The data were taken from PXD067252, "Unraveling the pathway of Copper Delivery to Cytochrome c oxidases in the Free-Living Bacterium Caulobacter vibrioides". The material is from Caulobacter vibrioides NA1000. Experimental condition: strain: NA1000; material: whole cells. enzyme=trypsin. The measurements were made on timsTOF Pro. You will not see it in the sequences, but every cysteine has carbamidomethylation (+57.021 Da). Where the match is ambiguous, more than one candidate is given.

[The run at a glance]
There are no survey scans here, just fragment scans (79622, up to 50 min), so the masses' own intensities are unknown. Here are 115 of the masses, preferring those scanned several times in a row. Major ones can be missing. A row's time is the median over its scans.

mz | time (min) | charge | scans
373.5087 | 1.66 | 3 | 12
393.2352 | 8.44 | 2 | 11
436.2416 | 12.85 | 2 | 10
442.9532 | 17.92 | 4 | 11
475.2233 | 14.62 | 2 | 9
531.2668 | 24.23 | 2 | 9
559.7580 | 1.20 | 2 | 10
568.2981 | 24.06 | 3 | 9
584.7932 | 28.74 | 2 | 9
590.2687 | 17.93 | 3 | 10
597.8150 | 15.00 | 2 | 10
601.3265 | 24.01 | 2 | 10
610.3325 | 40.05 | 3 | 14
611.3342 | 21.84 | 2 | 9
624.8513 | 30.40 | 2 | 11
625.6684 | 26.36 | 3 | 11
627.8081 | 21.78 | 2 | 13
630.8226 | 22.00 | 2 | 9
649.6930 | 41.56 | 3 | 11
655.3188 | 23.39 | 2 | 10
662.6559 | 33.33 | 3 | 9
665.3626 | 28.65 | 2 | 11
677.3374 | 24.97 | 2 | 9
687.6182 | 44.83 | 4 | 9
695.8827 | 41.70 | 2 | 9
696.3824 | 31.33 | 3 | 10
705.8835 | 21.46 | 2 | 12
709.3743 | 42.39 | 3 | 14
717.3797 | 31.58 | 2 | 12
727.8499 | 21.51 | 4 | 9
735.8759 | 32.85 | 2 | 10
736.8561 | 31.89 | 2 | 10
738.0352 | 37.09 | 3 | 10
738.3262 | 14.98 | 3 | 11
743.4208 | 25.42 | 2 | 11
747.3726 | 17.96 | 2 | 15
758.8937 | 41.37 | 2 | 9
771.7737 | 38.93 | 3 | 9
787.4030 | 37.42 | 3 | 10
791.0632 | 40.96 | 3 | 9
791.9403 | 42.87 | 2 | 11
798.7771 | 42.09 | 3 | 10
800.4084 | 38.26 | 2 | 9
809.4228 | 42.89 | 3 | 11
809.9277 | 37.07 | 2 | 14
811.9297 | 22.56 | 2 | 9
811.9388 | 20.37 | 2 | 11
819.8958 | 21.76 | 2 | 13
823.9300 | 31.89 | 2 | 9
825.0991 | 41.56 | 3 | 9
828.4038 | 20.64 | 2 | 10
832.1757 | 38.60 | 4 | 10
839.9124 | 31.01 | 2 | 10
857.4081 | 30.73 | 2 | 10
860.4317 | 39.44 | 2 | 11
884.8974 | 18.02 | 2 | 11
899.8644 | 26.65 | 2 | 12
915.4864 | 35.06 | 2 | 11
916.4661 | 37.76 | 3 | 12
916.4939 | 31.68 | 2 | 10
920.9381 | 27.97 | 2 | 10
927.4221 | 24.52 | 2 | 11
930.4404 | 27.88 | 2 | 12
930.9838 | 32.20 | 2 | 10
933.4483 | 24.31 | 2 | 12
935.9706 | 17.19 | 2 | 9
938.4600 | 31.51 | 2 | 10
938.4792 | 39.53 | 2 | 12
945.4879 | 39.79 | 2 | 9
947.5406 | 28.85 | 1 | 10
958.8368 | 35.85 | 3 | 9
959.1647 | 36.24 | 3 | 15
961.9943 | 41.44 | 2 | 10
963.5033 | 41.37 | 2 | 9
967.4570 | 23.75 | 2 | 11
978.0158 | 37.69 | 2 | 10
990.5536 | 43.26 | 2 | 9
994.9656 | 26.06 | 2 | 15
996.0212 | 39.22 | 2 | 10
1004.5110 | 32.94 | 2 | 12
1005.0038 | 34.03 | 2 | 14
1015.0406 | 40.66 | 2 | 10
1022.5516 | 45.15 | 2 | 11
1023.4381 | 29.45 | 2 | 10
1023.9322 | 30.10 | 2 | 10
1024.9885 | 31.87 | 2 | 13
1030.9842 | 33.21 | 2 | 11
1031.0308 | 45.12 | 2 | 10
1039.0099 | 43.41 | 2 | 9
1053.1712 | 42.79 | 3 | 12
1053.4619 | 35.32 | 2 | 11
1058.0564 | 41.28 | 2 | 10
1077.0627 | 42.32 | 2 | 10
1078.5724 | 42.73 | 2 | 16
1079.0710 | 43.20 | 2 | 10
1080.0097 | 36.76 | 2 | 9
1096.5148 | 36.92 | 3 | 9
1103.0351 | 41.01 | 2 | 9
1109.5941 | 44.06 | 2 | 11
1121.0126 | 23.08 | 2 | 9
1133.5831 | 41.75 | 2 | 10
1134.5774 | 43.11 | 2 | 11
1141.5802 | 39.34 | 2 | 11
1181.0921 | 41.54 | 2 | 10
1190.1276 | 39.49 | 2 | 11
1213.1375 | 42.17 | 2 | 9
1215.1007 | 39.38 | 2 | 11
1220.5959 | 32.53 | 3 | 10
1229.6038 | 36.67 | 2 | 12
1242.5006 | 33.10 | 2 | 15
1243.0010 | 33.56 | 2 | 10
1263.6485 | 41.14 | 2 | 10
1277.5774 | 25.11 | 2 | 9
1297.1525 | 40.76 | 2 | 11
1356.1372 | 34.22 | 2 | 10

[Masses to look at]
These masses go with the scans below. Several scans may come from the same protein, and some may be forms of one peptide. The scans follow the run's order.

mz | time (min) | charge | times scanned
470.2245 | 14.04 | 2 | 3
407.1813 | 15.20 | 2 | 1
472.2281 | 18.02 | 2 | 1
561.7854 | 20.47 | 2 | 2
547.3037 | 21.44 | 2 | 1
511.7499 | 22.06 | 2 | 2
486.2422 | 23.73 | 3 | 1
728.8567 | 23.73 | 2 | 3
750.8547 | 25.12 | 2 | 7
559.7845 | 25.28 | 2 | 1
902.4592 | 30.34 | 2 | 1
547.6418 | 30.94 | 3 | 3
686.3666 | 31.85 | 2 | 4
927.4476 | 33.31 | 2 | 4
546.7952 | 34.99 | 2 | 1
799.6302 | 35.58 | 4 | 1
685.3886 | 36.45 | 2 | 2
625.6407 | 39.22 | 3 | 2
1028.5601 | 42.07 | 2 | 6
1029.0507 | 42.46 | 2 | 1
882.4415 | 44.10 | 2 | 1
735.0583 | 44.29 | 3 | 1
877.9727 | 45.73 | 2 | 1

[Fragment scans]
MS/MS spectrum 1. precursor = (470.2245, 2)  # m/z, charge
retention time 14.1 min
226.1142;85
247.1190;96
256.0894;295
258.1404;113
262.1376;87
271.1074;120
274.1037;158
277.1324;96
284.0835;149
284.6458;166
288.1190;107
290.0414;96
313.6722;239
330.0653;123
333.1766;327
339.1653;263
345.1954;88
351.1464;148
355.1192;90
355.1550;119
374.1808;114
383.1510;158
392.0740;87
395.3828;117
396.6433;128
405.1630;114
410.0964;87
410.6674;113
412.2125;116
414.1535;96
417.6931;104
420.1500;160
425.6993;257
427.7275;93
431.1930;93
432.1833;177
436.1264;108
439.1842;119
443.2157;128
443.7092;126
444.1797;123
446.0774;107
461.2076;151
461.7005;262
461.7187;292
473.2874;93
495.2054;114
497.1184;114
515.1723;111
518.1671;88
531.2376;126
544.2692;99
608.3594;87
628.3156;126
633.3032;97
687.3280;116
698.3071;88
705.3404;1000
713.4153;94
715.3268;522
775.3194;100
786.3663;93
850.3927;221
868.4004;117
Interpreted peaks:
262.1376 y2 +DK
333.1766 y3 +A
705.3404 y7
868.4004 y8 +Y
544.2692 y5-NH3
687.3280 y7-H2O
850.3927 y8-H2O
425.6993 y8-H2O^2
775.3194 b8-H2O
461.7187 precursor-NH3^2
274.1037 internal SGE
Peptide: AYSGEVADK, 98%

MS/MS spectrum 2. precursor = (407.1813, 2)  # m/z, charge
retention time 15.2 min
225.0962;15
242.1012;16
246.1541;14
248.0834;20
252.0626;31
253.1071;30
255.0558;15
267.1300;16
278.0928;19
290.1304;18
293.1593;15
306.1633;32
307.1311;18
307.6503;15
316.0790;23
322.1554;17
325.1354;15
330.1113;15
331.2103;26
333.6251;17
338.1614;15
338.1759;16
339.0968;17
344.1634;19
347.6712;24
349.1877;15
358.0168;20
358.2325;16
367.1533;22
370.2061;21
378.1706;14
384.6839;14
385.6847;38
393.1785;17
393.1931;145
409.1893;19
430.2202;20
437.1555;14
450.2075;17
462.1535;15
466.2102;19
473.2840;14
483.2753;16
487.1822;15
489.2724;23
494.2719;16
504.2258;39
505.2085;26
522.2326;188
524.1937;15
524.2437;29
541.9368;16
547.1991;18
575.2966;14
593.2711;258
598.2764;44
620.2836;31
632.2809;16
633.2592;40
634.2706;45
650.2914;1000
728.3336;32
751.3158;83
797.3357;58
Interpreted peaks:
306.1633 y2 +MR
393.1931 y3 +S
522.2326 y4 +E
593.2711 y5 +A
650.2914 y6 +G
504.2258 y4-H2O
505.2085 y4-NH3
253.1071 y4-NH3^2
632.2809 y6-H2O
633.2592 y6-NH3
Peptide: YGAESMR, 99%

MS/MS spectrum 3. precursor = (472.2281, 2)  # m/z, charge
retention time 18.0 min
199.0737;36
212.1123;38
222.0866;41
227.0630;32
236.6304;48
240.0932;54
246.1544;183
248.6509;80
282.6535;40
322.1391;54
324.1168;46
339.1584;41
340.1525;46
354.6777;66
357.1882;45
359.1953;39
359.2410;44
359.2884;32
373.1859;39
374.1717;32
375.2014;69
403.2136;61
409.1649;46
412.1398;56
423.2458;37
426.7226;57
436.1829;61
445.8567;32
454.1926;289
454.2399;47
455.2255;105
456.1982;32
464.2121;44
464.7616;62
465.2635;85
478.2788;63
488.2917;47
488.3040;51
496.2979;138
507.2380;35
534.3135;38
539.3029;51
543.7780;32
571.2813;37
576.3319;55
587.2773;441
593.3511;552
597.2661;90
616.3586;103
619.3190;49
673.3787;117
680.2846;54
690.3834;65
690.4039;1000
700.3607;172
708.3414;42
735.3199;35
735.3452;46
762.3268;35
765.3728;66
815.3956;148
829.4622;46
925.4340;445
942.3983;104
Interpreted peaks:
246.1544 y2 +AR
375.2014 y3 +E
236.6304 y4^2 +P
587.2773 y5 +D
700.3607 y6 +L
815.3956 y7 +D
357.1882 y3-H2O
454.2399 y4-H2O
455.2255 y4-NH3
227.0630 b2-NH3
340.1525 b3-NH3
454.1926 b4-H2O
680.2846 b6-H2O
Peptide: QDLDPEAR, 99%

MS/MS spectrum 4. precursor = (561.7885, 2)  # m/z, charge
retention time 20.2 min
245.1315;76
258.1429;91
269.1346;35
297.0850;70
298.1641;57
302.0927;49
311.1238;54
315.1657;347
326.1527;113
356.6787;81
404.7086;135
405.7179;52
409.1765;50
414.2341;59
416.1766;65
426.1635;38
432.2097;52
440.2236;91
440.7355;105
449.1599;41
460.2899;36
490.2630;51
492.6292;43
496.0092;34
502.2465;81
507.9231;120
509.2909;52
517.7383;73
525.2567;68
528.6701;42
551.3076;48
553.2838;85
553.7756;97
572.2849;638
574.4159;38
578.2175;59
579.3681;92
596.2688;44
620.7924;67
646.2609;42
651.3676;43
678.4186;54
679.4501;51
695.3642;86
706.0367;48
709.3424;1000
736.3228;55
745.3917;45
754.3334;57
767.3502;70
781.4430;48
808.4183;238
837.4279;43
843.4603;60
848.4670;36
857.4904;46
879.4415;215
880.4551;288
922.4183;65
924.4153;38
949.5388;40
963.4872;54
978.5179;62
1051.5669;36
Interpreted peaks:
572.2849 y4
709.3424 y5 +H
808.4183 y6 +V
404.7086 y6^2
879.4415 y7 +A
440.2236 y7^2
978.5179 y8 +V
315.1657 b4
414.2341 b5 +V
553.2838 precursor-NH3^2
258.1429 internal SVA
Peptide: GSVAVHAYYR, 99%

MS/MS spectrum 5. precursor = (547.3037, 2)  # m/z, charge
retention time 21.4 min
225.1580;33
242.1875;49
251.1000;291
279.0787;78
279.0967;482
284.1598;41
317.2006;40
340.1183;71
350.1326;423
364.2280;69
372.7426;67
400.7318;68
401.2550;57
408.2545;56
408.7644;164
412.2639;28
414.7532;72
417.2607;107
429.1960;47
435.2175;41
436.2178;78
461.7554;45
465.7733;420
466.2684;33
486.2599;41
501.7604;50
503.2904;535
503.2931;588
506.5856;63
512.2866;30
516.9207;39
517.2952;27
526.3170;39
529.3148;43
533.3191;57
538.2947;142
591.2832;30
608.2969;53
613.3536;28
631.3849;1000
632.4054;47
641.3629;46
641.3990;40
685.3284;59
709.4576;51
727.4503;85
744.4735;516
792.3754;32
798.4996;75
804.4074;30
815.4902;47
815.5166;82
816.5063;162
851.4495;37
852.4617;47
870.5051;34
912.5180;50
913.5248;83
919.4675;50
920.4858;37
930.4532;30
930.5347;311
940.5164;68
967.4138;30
Interpreted peaks:
503.2931 y4
631.3849 y5 +K
744.4735 y6 +L
372.7426 y6^2
815.5166 y7 +A
408.2545 y7^2
930.5347 y8 +D
465.7733 y8^2
279.0967 b2 +YD
350.1326 b3 +A
486.2599 y4-NH3
727.4503 y6-NH3
364.2280 y6-NH3^2
912.5180 y8-H2O
913.5248 y8-NH3
251.1000 a2
538.2947 precursor-H2O^2
242.1875 internal LK
Peptide: YDALKSQLR, 99%

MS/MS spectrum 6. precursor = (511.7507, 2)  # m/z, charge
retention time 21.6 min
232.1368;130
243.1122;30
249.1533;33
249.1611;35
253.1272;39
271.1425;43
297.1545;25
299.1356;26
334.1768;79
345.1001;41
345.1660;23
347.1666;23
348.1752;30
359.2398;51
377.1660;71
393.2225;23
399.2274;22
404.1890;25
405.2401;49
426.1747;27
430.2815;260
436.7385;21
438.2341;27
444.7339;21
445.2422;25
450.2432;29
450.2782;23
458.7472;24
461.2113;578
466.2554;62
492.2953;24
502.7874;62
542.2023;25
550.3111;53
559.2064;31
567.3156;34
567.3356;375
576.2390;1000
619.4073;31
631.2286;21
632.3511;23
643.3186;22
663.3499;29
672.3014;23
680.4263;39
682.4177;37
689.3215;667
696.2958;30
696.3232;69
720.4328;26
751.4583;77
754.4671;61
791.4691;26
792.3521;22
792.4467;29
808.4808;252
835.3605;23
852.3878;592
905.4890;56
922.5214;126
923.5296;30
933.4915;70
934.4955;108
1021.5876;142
Interpreted peaks:
347.1666 y3 +DGR
404.1890 y4 +G
461.2113 y5 +G
576.2390 y6 +D
689.3215 y7 +L
345.1660 y7^2
852.3878 y8 +Y
334.1768 b3 +AVY
559.2064 y6-NH3
672.3014 y7-NH3
835.3605 y8-NH3
Peptide: AVYLDGGDGR, 99%

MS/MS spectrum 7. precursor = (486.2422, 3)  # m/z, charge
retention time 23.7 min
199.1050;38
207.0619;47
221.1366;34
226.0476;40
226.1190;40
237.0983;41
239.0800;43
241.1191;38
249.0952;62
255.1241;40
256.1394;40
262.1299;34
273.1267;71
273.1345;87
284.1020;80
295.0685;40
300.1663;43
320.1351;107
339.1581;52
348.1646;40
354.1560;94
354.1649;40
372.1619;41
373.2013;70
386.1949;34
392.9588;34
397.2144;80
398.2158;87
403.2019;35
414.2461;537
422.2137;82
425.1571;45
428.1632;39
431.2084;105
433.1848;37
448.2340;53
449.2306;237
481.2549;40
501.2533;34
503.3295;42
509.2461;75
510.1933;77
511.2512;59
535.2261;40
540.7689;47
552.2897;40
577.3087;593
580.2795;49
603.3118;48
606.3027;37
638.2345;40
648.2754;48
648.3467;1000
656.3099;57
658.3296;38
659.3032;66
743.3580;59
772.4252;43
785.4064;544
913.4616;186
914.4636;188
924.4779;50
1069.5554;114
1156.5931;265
Interpreted peaks:
414.2461 y4
577.3087 y5 +Y
648.3467 y6 +A
785.4064 y7 +H
913.4616 y8 +Q
1069.5554 y10 +GV
1156.5931 y11 +S
300.1663 y3-NH3
284.1020 b2-NH3
273.1345 a2
422.2137 internal GVQH
914.4636 y8 M+1
Peptide: NWSGVQHAYPAAR, 99%

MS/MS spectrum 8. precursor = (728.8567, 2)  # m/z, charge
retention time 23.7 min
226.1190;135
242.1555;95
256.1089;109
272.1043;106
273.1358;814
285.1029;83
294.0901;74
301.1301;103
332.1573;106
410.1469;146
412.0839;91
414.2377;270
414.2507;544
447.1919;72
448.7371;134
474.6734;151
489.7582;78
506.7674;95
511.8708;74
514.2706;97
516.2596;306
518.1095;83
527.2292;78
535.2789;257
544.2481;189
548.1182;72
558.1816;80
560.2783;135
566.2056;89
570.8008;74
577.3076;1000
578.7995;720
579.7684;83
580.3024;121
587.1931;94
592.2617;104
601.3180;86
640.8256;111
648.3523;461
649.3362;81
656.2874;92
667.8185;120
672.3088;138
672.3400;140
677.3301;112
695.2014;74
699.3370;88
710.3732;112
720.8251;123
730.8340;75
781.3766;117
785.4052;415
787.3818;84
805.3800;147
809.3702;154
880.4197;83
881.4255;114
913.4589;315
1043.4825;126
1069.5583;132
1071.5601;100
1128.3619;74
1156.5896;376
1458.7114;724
The same neutral mass as scan 7, in a different charge state and at about the same time. Shared peaks include scan 7's y4, y5, y6, y7, y8, y10 and y11.
Interpreted peaks:
414.2507 y4
577.3076 y5 +Y
648.3523 y6 +A
785.4052 y7 +H
913.4589 y8 +Q
506.7674 y9^2 +V
1069.5583 y10 +G
535.2789 y10^2
1156.5896 y11 +S
578.7995 y11^2
301.1301 b2 +NW
544.2481 b5 +SGV
672.3088 b6 +Q
809.3702 b7 +H
880.4197 b8 +A
1043.4825 b9 +Y
560.2783 y5-NH3
527.2292 b5-NH3
273.1358 a2
516.2596 a5
781.3766 a7
Peptide: NWSGVQHAYPAAR, 99%

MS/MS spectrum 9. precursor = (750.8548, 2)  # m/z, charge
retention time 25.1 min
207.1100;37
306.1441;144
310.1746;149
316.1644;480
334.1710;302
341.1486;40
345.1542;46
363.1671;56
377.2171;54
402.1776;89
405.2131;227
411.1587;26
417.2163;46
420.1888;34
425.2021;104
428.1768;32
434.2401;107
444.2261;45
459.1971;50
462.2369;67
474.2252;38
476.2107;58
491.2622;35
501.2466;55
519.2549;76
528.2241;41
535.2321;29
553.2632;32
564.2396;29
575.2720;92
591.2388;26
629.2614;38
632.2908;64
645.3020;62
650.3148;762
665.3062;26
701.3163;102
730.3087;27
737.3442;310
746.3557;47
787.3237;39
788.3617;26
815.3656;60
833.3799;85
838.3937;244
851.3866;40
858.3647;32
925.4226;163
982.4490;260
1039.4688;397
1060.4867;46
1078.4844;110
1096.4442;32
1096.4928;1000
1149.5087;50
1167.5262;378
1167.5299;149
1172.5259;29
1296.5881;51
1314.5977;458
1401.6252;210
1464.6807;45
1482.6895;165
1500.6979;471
Interpreted peaks:
310.1746 y2 +YK
425.2021 y3 +D
553.2632 y4 +Q
650.3148 y5 +P
737.3442 y6 +S
838.3937 y7 +T
925.4226 y8 +S
982.4490 y9 +G
1039.4688 y10 +G
1096.4928 y11 +G
1167.5262 y12 +A
1314.5977 y13 +F
1401.6252 y14 +S
701.3163 y14^2
334.1710 b3 +VSF
405.2131 b4 +A
462.2369 b5 +G
519.2549 b6 +G
851.3866 b10
1078.4844 y11-H2O
1149.5087 y12-H2O
1296.5881 y13-H2O
316.1644 b3-H2O
444.2261 b5-H2O
501.2466 b6-H2O
645.3020 b8-H2O
746.3557 b9-H2O
833.3799 b10-H2O
377.2171 a4
434.2401 a5
491.2622 a6
1500.6979 precursor
306.1441 internal SFA
363.1671 internal SFAG
428.1768 internal SPQD
Peptide: VSFAGGGSTSPQDYK, 99%

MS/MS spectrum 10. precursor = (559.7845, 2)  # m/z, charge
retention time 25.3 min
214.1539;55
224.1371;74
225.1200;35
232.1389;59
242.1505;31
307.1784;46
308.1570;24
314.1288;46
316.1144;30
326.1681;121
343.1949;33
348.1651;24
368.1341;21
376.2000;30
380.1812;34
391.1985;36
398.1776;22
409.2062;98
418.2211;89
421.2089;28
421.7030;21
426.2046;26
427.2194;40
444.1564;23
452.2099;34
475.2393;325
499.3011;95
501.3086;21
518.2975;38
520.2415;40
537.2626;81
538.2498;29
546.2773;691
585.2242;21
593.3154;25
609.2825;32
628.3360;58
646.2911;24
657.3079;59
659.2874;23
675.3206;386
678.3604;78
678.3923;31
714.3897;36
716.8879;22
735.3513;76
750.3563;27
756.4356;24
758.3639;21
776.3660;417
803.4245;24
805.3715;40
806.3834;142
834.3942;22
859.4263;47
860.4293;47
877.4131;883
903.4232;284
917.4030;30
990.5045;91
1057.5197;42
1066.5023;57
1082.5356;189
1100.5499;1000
Interpreted peaks:
232.1389 y2 +GR
418.2211 y3 +W
475.2393 y4 +G
546.2773 y5 +A
675.3206 y6 +E
776.3660 y7 +T
877.4131 y8 +T
990.5045 y9 +I
242.1505 b2 +QI
343.1949 b3 +T
657.3079 y6-H2O
758.3639 y7-H2O
380.1812 y7-NH3^2
224.1371 b2-H2O
225.1200 b2-NH3
326.1681 b3-NH3
427.2194 b4-NH3
214.1539 a2
Peptide: QITTEAGWGR, 99%

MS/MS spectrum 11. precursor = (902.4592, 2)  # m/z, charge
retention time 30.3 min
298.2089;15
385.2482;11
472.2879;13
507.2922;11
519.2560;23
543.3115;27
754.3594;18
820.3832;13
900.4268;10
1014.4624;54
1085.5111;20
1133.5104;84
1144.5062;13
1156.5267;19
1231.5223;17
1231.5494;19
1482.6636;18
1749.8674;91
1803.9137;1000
Interpreted peaks:
519.2560 y4
820.3832 y7 +SVD
1133.5104 y10 +PES
298.2089 b3 +ALL
385.2482 b4 +S
543.3115 b6 +SA
1803.9137 precursor
Peptide: ALLSSAKPESSVDEGWK, 90%

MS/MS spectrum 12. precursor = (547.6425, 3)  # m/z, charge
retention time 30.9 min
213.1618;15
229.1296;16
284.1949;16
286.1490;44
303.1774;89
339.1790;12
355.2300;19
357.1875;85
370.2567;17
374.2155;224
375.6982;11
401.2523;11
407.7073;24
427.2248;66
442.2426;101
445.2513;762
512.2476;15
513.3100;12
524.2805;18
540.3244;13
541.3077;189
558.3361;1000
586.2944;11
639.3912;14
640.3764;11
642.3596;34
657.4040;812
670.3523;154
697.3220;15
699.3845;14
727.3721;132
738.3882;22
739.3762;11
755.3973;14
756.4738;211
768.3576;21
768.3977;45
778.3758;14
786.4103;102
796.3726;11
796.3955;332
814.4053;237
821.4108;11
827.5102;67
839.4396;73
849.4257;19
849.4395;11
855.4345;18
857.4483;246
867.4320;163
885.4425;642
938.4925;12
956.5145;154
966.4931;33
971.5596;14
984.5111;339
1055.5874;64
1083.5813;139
Interpreted peaks:
303.1774 y3 +GAR
374.2155 y4 +A
445.2513 y5 +A
558.3361 y6 +L
657.4040 y7 +V
756.4738 y8 +V
827.5102 y9 +A
971.5596 y11 +GS
442.2426 b4
541.3077 b5 +V
670.3523 b6 +E
727.3721 b7 +G
814.4053 b8 +S
407.7073 b8^2
885.4425 b9 +A
984.5111 b10 +V
1083.5813 b11 +V
229.1296 y2-NH3
286.1490 y3-NH3
357.1875 y4-NH3
640.3764 y7-NH3
524.2805 b5-NH3
796.3955 b8-H2O
867.4320 b9-H2O
966.4931 b10-H2O
642.3596 a6
786.4103 a8
857.4483 a9
956.5145 a10
1055.5874 a11
213.1618 internal VL
284.1949 internal VLA
Peptide: LRGDVEGSAVVLAAGAR, 99%

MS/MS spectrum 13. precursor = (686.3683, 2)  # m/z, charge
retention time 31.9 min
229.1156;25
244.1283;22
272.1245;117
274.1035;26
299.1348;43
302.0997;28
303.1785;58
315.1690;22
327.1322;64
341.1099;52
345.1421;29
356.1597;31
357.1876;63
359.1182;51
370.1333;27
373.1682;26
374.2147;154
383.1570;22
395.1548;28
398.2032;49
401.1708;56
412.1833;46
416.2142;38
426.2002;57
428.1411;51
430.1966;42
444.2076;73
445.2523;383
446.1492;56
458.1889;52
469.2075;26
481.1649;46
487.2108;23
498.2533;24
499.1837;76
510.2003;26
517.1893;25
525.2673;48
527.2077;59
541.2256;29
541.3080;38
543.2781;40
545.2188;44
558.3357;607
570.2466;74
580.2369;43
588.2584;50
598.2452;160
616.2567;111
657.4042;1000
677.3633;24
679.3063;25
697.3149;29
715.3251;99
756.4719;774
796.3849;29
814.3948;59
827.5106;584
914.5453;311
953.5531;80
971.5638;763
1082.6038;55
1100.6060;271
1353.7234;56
Against scan 12, this peptide measures about 269.18 Da lighter. Shared peaks include that scan's y3, y4, y5, y6, y7, y8, y9 and y11. Shifted by that mass: that scan's b5 to 272.1245 (b3 here), b6 to 401.1708 (b4 here), b7 to 458.1889 (b5 here), b8 to 545.2188 (b6 here), b9 to 616.2567 (b7 here).
Interpreted peaks:
303.1785 y3 +GAR
374.2147 y4 +A
445.2523 y5 +A
558.3357 y6 +L
657.4042 y7 +V
756.4719 y8 +V
827.5106 y9 +A
914.5453 y10 +S
971.5638 y11 +G
1100.6060 y12 +E
272.1245 b3 +GDV
401.1708 b4 +E
458.1889 b5 +G
545.2188 b6 +S
616.2567 b7 +A
715.3251 b8 +V
814.3948 b9 +V
357.1876 y4-NH3
541.3080 y6-NH3
953.5531 y11-H2O
1082.6038 y12-H2O
383.1570 b4-H2O
527.2077 b6-H2O
598.2452 b7-H2O
697.3149 b8-H2O
796.3849 b9-H2O
244.1283 a3
430.1966 a5
588.2584 a7
677.3633 precursor-H2O^2
274.1035 internal EGS
315.1690 internal GSAV
345.1421 internal EGSA
Peptide: GDVEGSAVVLAAGAR, 99%

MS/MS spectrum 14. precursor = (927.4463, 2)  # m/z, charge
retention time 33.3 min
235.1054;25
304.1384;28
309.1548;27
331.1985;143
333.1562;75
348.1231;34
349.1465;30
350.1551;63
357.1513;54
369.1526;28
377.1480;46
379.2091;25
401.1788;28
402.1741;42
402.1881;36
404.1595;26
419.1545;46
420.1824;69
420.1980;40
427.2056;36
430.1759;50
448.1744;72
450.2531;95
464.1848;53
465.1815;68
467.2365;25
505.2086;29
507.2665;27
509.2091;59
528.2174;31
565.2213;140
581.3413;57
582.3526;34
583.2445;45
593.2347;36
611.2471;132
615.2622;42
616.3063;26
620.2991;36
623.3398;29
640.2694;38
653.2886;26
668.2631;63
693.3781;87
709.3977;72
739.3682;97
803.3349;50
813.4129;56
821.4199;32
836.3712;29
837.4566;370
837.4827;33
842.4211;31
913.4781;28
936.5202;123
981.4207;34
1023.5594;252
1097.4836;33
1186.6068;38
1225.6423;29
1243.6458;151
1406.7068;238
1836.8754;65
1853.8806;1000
Interpreted peaks:
331.1985 y3 +PSK
581.3413 y5 +LH
709.3977 y6 +Q
837.4566 y8 +GA
936.5202 y9 +V
1023.5594 y10 +S
1186.6068 y11 +Y
1243.6458 y12 +G
1406.7068 y13 +Y
739.3682 y14^2 +A
377.1480 b4
448.1744 b5 +A
611.2471 b6 +Y
668.2631 b7 +G
450.2531 y4-H2O
1225.6423 y12-H2O
430.1759 b5-H2O
593.2347 b6-H2O
640.2694 a7
1853.8806 precursor
235.1054 internal AY
379.2091 internal QLH
Peptide: GDGFAYGYSVGAQLHPSK, 99%

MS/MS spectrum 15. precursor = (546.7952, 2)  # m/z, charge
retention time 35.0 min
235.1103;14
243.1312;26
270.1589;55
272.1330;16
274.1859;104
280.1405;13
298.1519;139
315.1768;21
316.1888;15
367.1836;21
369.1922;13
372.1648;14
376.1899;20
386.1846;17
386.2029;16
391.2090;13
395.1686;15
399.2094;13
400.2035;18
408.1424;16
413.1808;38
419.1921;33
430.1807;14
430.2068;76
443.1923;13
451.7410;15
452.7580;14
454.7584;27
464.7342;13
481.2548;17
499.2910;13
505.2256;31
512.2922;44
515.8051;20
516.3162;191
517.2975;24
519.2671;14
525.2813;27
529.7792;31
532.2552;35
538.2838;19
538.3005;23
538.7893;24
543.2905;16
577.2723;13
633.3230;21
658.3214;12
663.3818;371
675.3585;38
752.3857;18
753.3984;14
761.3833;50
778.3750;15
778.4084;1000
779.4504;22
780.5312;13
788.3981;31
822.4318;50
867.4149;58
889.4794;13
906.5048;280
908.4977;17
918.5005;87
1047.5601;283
Interpreted peaks:
274.1859 y2 +VR
516.3162 y4 +LE
663.3818 y5 +F
778.4084 y6 +D
906.5048 y7 +K
315.1768 b2 +WK
430.2068 b3 +D
577.2723 b4 +F
386.2029 y3-NH3
499.2910 y4-NH3
761.3833 y6-NH3
889.4794 y7-NH3
298.1519 b2-NH3
413.1808 b3-NH3
280.1405 b4-H2O^2
538.2838 precursor-NH3^2
243.1312 internal LE
505.2256 internal DFLE
538.7893 precursor-NH3^2 M+1
Peptide: WKDFLEVR, 99%

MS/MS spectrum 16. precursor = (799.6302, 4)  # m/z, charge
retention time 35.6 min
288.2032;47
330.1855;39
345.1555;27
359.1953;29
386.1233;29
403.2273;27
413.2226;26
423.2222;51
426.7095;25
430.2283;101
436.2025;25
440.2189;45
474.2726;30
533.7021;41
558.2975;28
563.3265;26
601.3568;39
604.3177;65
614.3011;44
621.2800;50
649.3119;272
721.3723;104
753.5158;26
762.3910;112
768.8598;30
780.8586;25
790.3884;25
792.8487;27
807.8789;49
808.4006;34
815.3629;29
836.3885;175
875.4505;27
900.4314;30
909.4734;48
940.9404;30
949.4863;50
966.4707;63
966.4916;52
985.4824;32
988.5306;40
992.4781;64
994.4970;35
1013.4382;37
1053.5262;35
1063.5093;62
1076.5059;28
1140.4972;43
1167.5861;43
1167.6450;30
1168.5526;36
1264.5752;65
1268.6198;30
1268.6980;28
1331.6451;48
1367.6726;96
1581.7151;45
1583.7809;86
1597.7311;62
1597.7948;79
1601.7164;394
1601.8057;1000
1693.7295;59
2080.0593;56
Interpreted peaks:
558.2975 y5
721.3723 y6 +Y
836.3885 y7 +D
992.4781 y9 +GV
1063.5093 y10 +A
649.3119 y12^2 +YA
1076.5059 b12
1597.7311 b16
940.9404 b19-H2O^2
Peptide: VSFAGGGSTSPQDYKDVTTYAAGVDYQASPR, 90%
Probable second peptide in the scan: VMVTGGSGFIGSAVCR [z=2] - b3 330.1855, y7 762.3910, b10 949.4863, y14 1367.6726

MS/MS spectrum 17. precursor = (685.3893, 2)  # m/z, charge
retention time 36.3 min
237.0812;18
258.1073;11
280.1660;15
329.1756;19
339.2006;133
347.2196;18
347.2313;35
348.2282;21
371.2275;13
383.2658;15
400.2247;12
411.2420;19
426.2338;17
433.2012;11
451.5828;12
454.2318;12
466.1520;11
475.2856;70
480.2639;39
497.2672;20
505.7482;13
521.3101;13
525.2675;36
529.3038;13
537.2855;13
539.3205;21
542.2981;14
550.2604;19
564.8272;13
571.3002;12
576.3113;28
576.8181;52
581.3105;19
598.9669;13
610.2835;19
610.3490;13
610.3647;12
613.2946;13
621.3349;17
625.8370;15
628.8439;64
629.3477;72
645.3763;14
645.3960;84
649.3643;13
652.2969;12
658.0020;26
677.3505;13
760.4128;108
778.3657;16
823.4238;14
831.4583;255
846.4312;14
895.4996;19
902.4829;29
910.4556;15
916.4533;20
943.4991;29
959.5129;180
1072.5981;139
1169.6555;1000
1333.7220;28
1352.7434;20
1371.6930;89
Interpreted peaks:
347.2313 y3 +SLK
475.2856 y4 +Q
645.3960 y6 +GL
760.4128 y7 +D
831.4583 y8 +A
959.5129 y9 +Q
480.2639 y9^2
1072.5981 y10 +L
1169.6555 y11 +P
628.8439 y12^2 +S
539.3205 b5
610.3490 b6 +A
895.4996 b9 +DGL
576.8181 y11-NH3^2
280.1660 b3-H2O
521.3101 b5-H2O
339.2006 internal PLQ
426.2338 internal SPLQ
525.2675 internal PLQAD
629.3477 y12^2 M+1
Peptide: ISPLQADGLQSLK, 99%

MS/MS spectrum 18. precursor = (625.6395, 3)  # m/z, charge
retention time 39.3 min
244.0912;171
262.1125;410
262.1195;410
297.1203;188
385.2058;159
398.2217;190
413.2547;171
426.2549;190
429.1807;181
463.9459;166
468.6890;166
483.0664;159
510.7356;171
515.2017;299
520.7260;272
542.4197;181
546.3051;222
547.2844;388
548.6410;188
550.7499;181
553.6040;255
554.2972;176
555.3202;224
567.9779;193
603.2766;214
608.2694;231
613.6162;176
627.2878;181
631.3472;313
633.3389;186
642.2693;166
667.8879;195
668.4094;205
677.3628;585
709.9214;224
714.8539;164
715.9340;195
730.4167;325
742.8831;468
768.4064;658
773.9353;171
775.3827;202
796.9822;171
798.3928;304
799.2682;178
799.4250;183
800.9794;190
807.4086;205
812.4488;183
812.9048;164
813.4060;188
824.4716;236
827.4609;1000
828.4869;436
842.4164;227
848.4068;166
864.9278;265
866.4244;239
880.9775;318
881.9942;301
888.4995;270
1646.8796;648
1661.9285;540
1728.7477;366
Interpreted peaks:
631.3472 y5
730.4167 y6 +V
827.4609 y7 +P
677.3628 y11^2
742.8831 y12^2 +M
807.4086 y13^2 +E
262.1195 b2 +FN
798.3928 y13-H2O^2
398.2217 internal FHL
Peptide: FNEMEFHLPVENQLK, 90%

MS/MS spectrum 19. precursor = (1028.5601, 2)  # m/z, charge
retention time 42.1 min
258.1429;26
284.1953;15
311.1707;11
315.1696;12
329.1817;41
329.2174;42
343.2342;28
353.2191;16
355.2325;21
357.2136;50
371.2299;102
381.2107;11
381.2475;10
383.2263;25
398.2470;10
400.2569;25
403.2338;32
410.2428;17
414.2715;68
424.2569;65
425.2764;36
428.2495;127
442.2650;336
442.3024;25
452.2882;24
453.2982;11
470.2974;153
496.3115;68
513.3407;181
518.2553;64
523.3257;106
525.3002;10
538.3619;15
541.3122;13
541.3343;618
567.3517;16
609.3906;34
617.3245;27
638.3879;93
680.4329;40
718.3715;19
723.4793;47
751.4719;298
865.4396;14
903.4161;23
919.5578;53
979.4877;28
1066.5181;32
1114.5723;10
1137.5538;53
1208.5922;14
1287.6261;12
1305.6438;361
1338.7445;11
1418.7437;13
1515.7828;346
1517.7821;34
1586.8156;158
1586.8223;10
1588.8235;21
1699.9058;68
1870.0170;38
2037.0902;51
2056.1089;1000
Interpreted peaks:
403.2338 y4
518.2553 y5 +D
617.3245 y6 +V
718.3715 y7 +T
865.4396 y8 +F
979.4877 y9 +N
1066.5181 y10 +S
1137.5538 y11 +A
1208.5922 y12 +A
1305.6438 y13 +P
1515.7828 y15 +PI
1586.8156 y16 +A
1699.9058 y17 +L
1870.0170 y19 +GL
357.2136 b4
470.2974 b5 +L
541.3343 b6 +A
638.3879 b7 +P
751.4719 b8 +I
919.5578 b10 +PA
1338.7445 b14
329.1817 y3-NH3
1287.6261 y13-H2O
452.2882 b5-H2O
523.3257 b6-H2O
329.2174 a4
442.3024 a5
513.3407 a6
723.4793 a8
2056.1089 precursor
258.1429 internal SGL
284.1953 internal GLL
353.2191 internal IPAA
355.2325 internal GLLA
371.2299 internal SGLL
Peptide: VSGLLAPIPAASNFTVDGQAK, 99%

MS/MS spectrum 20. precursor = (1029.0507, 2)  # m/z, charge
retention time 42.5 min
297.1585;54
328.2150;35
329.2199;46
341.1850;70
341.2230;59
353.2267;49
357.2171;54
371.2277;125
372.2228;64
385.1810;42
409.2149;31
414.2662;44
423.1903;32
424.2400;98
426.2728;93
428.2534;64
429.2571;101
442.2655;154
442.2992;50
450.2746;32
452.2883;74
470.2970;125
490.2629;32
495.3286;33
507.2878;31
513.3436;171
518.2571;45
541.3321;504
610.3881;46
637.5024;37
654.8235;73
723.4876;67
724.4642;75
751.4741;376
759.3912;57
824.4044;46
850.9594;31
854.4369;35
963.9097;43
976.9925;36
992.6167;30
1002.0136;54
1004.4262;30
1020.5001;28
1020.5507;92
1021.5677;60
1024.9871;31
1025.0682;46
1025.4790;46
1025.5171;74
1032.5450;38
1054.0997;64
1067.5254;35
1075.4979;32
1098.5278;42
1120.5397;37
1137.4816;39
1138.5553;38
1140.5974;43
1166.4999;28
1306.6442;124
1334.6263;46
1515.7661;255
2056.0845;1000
Interpreted peaks: nothing assigned
Peptide: unidentified

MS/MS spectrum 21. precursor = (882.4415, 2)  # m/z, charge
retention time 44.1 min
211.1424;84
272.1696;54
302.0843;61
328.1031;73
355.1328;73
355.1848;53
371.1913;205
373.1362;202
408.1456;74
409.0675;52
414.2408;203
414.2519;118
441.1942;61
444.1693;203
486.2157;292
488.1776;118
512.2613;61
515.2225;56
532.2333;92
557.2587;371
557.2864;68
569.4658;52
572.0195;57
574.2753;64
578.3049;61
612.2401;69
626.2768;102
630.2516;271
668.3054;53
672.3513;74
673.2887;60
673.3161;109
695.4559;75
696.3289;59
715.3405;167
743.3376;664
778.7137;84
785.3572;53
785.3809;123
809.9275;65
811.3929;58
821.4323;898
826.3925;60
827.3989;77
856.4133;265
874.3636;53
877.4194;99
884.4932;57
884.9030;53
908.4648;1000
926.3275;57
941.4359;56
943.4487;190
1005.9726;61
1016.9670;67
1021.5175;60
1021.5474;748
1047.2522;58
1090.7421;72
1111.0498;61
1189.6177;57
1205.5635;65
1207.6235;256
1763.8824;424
Interpreted peaks:
272.1696 y2 +PR
414.2408 y4 +AA
821.4323 y7 +PFY
908.4648 y8 +S
1021.5474 y9 +L
1207.6235 y10 +W
371.1913 b4
486.2157 b5 +D
557.2587 b6 +A
743.3376 b7 +W
856.4133 b8 +L
943.4487 b9 +S
1189.6177 y10-H2O
715.3405 a7
373.1362 internal AADD
488.1776 internal DDAW
Peptide: IAADDAWLSPFYAAPR, 99%

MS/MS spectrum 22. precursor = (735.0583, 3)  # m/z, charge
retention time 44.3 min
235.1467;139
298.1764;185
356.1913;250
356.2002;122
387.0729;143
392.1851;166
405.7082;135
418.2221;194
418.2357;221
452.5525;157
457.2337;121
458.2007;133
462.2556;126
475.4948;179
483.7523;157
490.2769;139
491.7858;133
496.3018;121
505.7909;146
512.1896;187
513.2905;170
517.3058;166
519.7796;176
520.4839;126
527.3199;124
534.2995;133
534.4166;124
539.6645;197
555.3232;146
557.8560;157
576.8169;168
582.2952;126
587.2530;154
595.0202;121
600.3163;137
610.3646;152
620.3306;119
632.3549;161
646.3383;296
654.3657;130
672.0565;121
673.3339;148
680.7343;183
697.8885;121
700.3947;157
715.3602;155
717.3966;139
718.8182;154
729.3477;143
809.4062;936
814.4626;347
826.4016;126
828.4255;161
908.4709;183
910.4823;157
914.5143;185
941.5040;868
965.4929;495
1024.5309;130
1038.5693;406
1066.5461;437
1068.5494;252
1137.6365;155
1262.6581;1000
Interpreted peaks:
418.2357 y4
517.3058 y5 +V
646.3383 y6 +E
809.4062 y7 +Y
908.4709 y8 +V
965.4929 y9 +G
1066.5461 y10 +T
1262.6581 y12 +PV
600.3163 b5
828.4255 b7 +VE
941.5040 b8 +L
1038.5693 b9 +P
519.7796 b9^2
1137.6365 b10 +V
697.8885 b13^2 +TGV
582.2952 b5-H2O
405.7082 b7-H2O^2
462.2556 b8-H2O^2
298.1764 internal PVT
392.1851 internal VYE
458.2007 internal DGWV
Peptide: LKDGWVELPVTGVYEVVDGK, 99%

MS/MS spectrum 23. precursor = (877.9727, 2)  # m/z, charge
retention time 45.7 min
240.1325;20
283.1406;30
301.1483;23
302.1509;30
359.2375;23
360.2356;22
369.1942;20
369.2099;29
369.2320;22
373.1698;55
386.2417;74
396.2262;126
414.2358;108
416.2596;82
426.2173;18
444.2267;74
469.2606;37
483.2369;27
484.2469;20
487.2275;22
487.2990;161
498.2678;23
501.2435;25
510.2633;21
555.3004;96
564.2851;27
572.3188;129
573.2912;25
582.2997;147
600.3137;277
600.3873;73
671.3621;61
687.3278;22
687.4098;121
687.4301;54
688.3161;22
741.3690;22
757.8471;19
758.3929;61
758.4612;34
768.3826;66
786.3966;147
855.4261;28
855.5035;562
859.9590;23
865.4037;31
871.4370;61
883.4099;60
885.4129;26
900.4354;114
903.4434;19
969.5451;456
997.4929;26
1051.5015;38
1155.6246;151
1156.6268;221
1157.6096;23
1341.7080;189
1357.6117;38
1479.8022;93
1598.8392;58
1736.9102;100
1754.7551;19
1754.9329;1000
Interpreted peaks:
359.2375 y3 +IAR
416.2596 y4 +G
487.2990 y5 +A
600.3873 y6 +I
687.4098 y7 +S
758.4612 y8 +A
855.5035 y9 +P
969.5451 y10 +N
1155.6246 y11 +W
1341.7080 y12 +W
671.3621 y12^2
1598.8392 y15 +GSL
301.1483 b4
414.2358 b5 +L
600.3137 b6 +W
786.3966 b7 +W
900.4354 b8 +N
997.4929 b9 +P
283.1406 b4-H2O
396.2262 b5-H2O
582.2997 b6-H2O
768.3826 b7-H2O
883.4099 b8-NH3
1051.5015 b10-NH3
386.2417 a5
572.3188 a6
758.3929 a7
1754.9329 precursor
369.2099 internal PASI
444.2267 internal GSLW
Peptide: GVGSLWWNPASIAGIAR, 99%

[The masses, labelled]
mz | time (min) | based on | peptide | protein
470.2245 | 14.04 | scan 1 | AYSGEVADK | Long-chain fatty acid transport protein (A0A0H3CA13)
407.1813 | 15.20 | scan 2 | YGAESMR | Transporter, major facilitator superfamily (A0A0H3C6K2)
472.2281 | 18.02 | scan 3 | QDLDPEAR | FAD-linked oxidoreductase (A0A0H3C651)
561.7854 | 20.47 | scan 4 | GSVAVHAYYR | FAD-linked oxidoreductase (A0A0H3C651)
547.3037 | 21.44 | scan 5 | YDALKSQLR | Long-chain fatty acid transport protein (A0A0H3CA13)
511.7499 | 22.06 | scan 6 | AVYLDGGDGR | PiuB-related membrane protein (A0A0H3CDU1)
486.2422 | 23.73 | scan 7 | NWSGVQHAYPAAR | FAD-linked oxidoreductase (A0A0H3C651)
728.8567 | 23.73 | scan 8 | NWSGVQHAYPAAR | FAD-linked oxidoreductase (A0A0H3C651)
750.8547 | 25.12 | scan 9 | VSFAGGGSTSPQDYK | Long-chain fatty acid transport protein (A0A0H3CA13)
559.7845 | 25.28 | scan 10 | QITTEAGWGR | PiuB-related membrane protein (A0A0H3CDU1)
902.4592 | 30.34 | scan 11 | ALLSSAKPESSVDEGWK | FAD-linked oxidoreductase (A0A0H3C651)
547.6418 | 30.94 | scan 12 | LRGDVEGSAVVLAAGAR | Long-chain fatty acid transport protein (A0A0H3CA13)
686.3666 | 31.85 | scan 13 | GDVEGSAVVLAAGAR | Long-chain fatty acid transport protein (A0A0H3CA13)
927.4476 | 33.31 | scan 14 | GDGFAYGYSVGAQLHPSK | Long-chain fatty acid transport protein (A0A0H3CA13)
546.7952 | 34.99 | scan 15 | WKDFLEVR | FAD-linked oxidoreductase (A0A0H3C651)
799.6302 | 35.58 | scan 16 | VSFAGGGSTSPQDYKDVTTYAAGVDYQASPR | Long-chain fatty acid transport protein (A0A0H3CA13)
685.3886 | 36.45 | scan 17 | ISPLQADGLQSLK | Long-chain fatty acid transport protein (A0A0H3CA13)
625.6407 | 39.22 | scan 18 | FNEMEFHLPVENQLK | FAD-linked oxidoreductase (A0A0H3C651)
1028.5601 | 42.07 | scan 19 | VSGLLAPIPAASNFTVDGQAK | Long-chain fatty acid transport protein (A0A0H3CA13)
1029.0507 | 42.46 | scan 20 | unassigned | -
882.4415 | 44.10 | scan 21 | IAADDAWLSPFYAAPR | FAD-linked oxidoreductase (A0A0H3C651)
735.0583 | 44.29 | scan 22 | LKDGWVELPVTGVYEVVDGK | Limonene-1,2-epoxide hydrolase (A0A0H3CC86)
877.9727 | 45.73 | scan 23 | GVGSLWWNPASIAGIAR | Long-chain fatty acid transport protein (A0A0H3CA13)

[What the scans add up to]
- Scans 1, 5, 9, 12, 13, 14, 16, 17, 19 and 23: 10 peptides of Long-chain fatty acid transport protein (CCNA_02179, A0A0H3CA13). These scans cover residues 41-66, 154-162, 200-230, 252-272, 310-340 and 413-429 of its 432 residues.
- Scans 3, 4, 7, 8, 11, 15, 18 and 21: 7 peptides of FAD-linked oxidoreductase (CCNA_01277, A0A0H3C651). These scans cover residues 52-64, 309-325, 335-349, 374-399 and 440-455 of its 468 residues.
- Scans 6 and 10: 2 peptides of PiuB-related membrane protein (CCNA_03616, A0A0H3CDU1). These scans cover residues 226-235 and 338-347 of its 470 residues.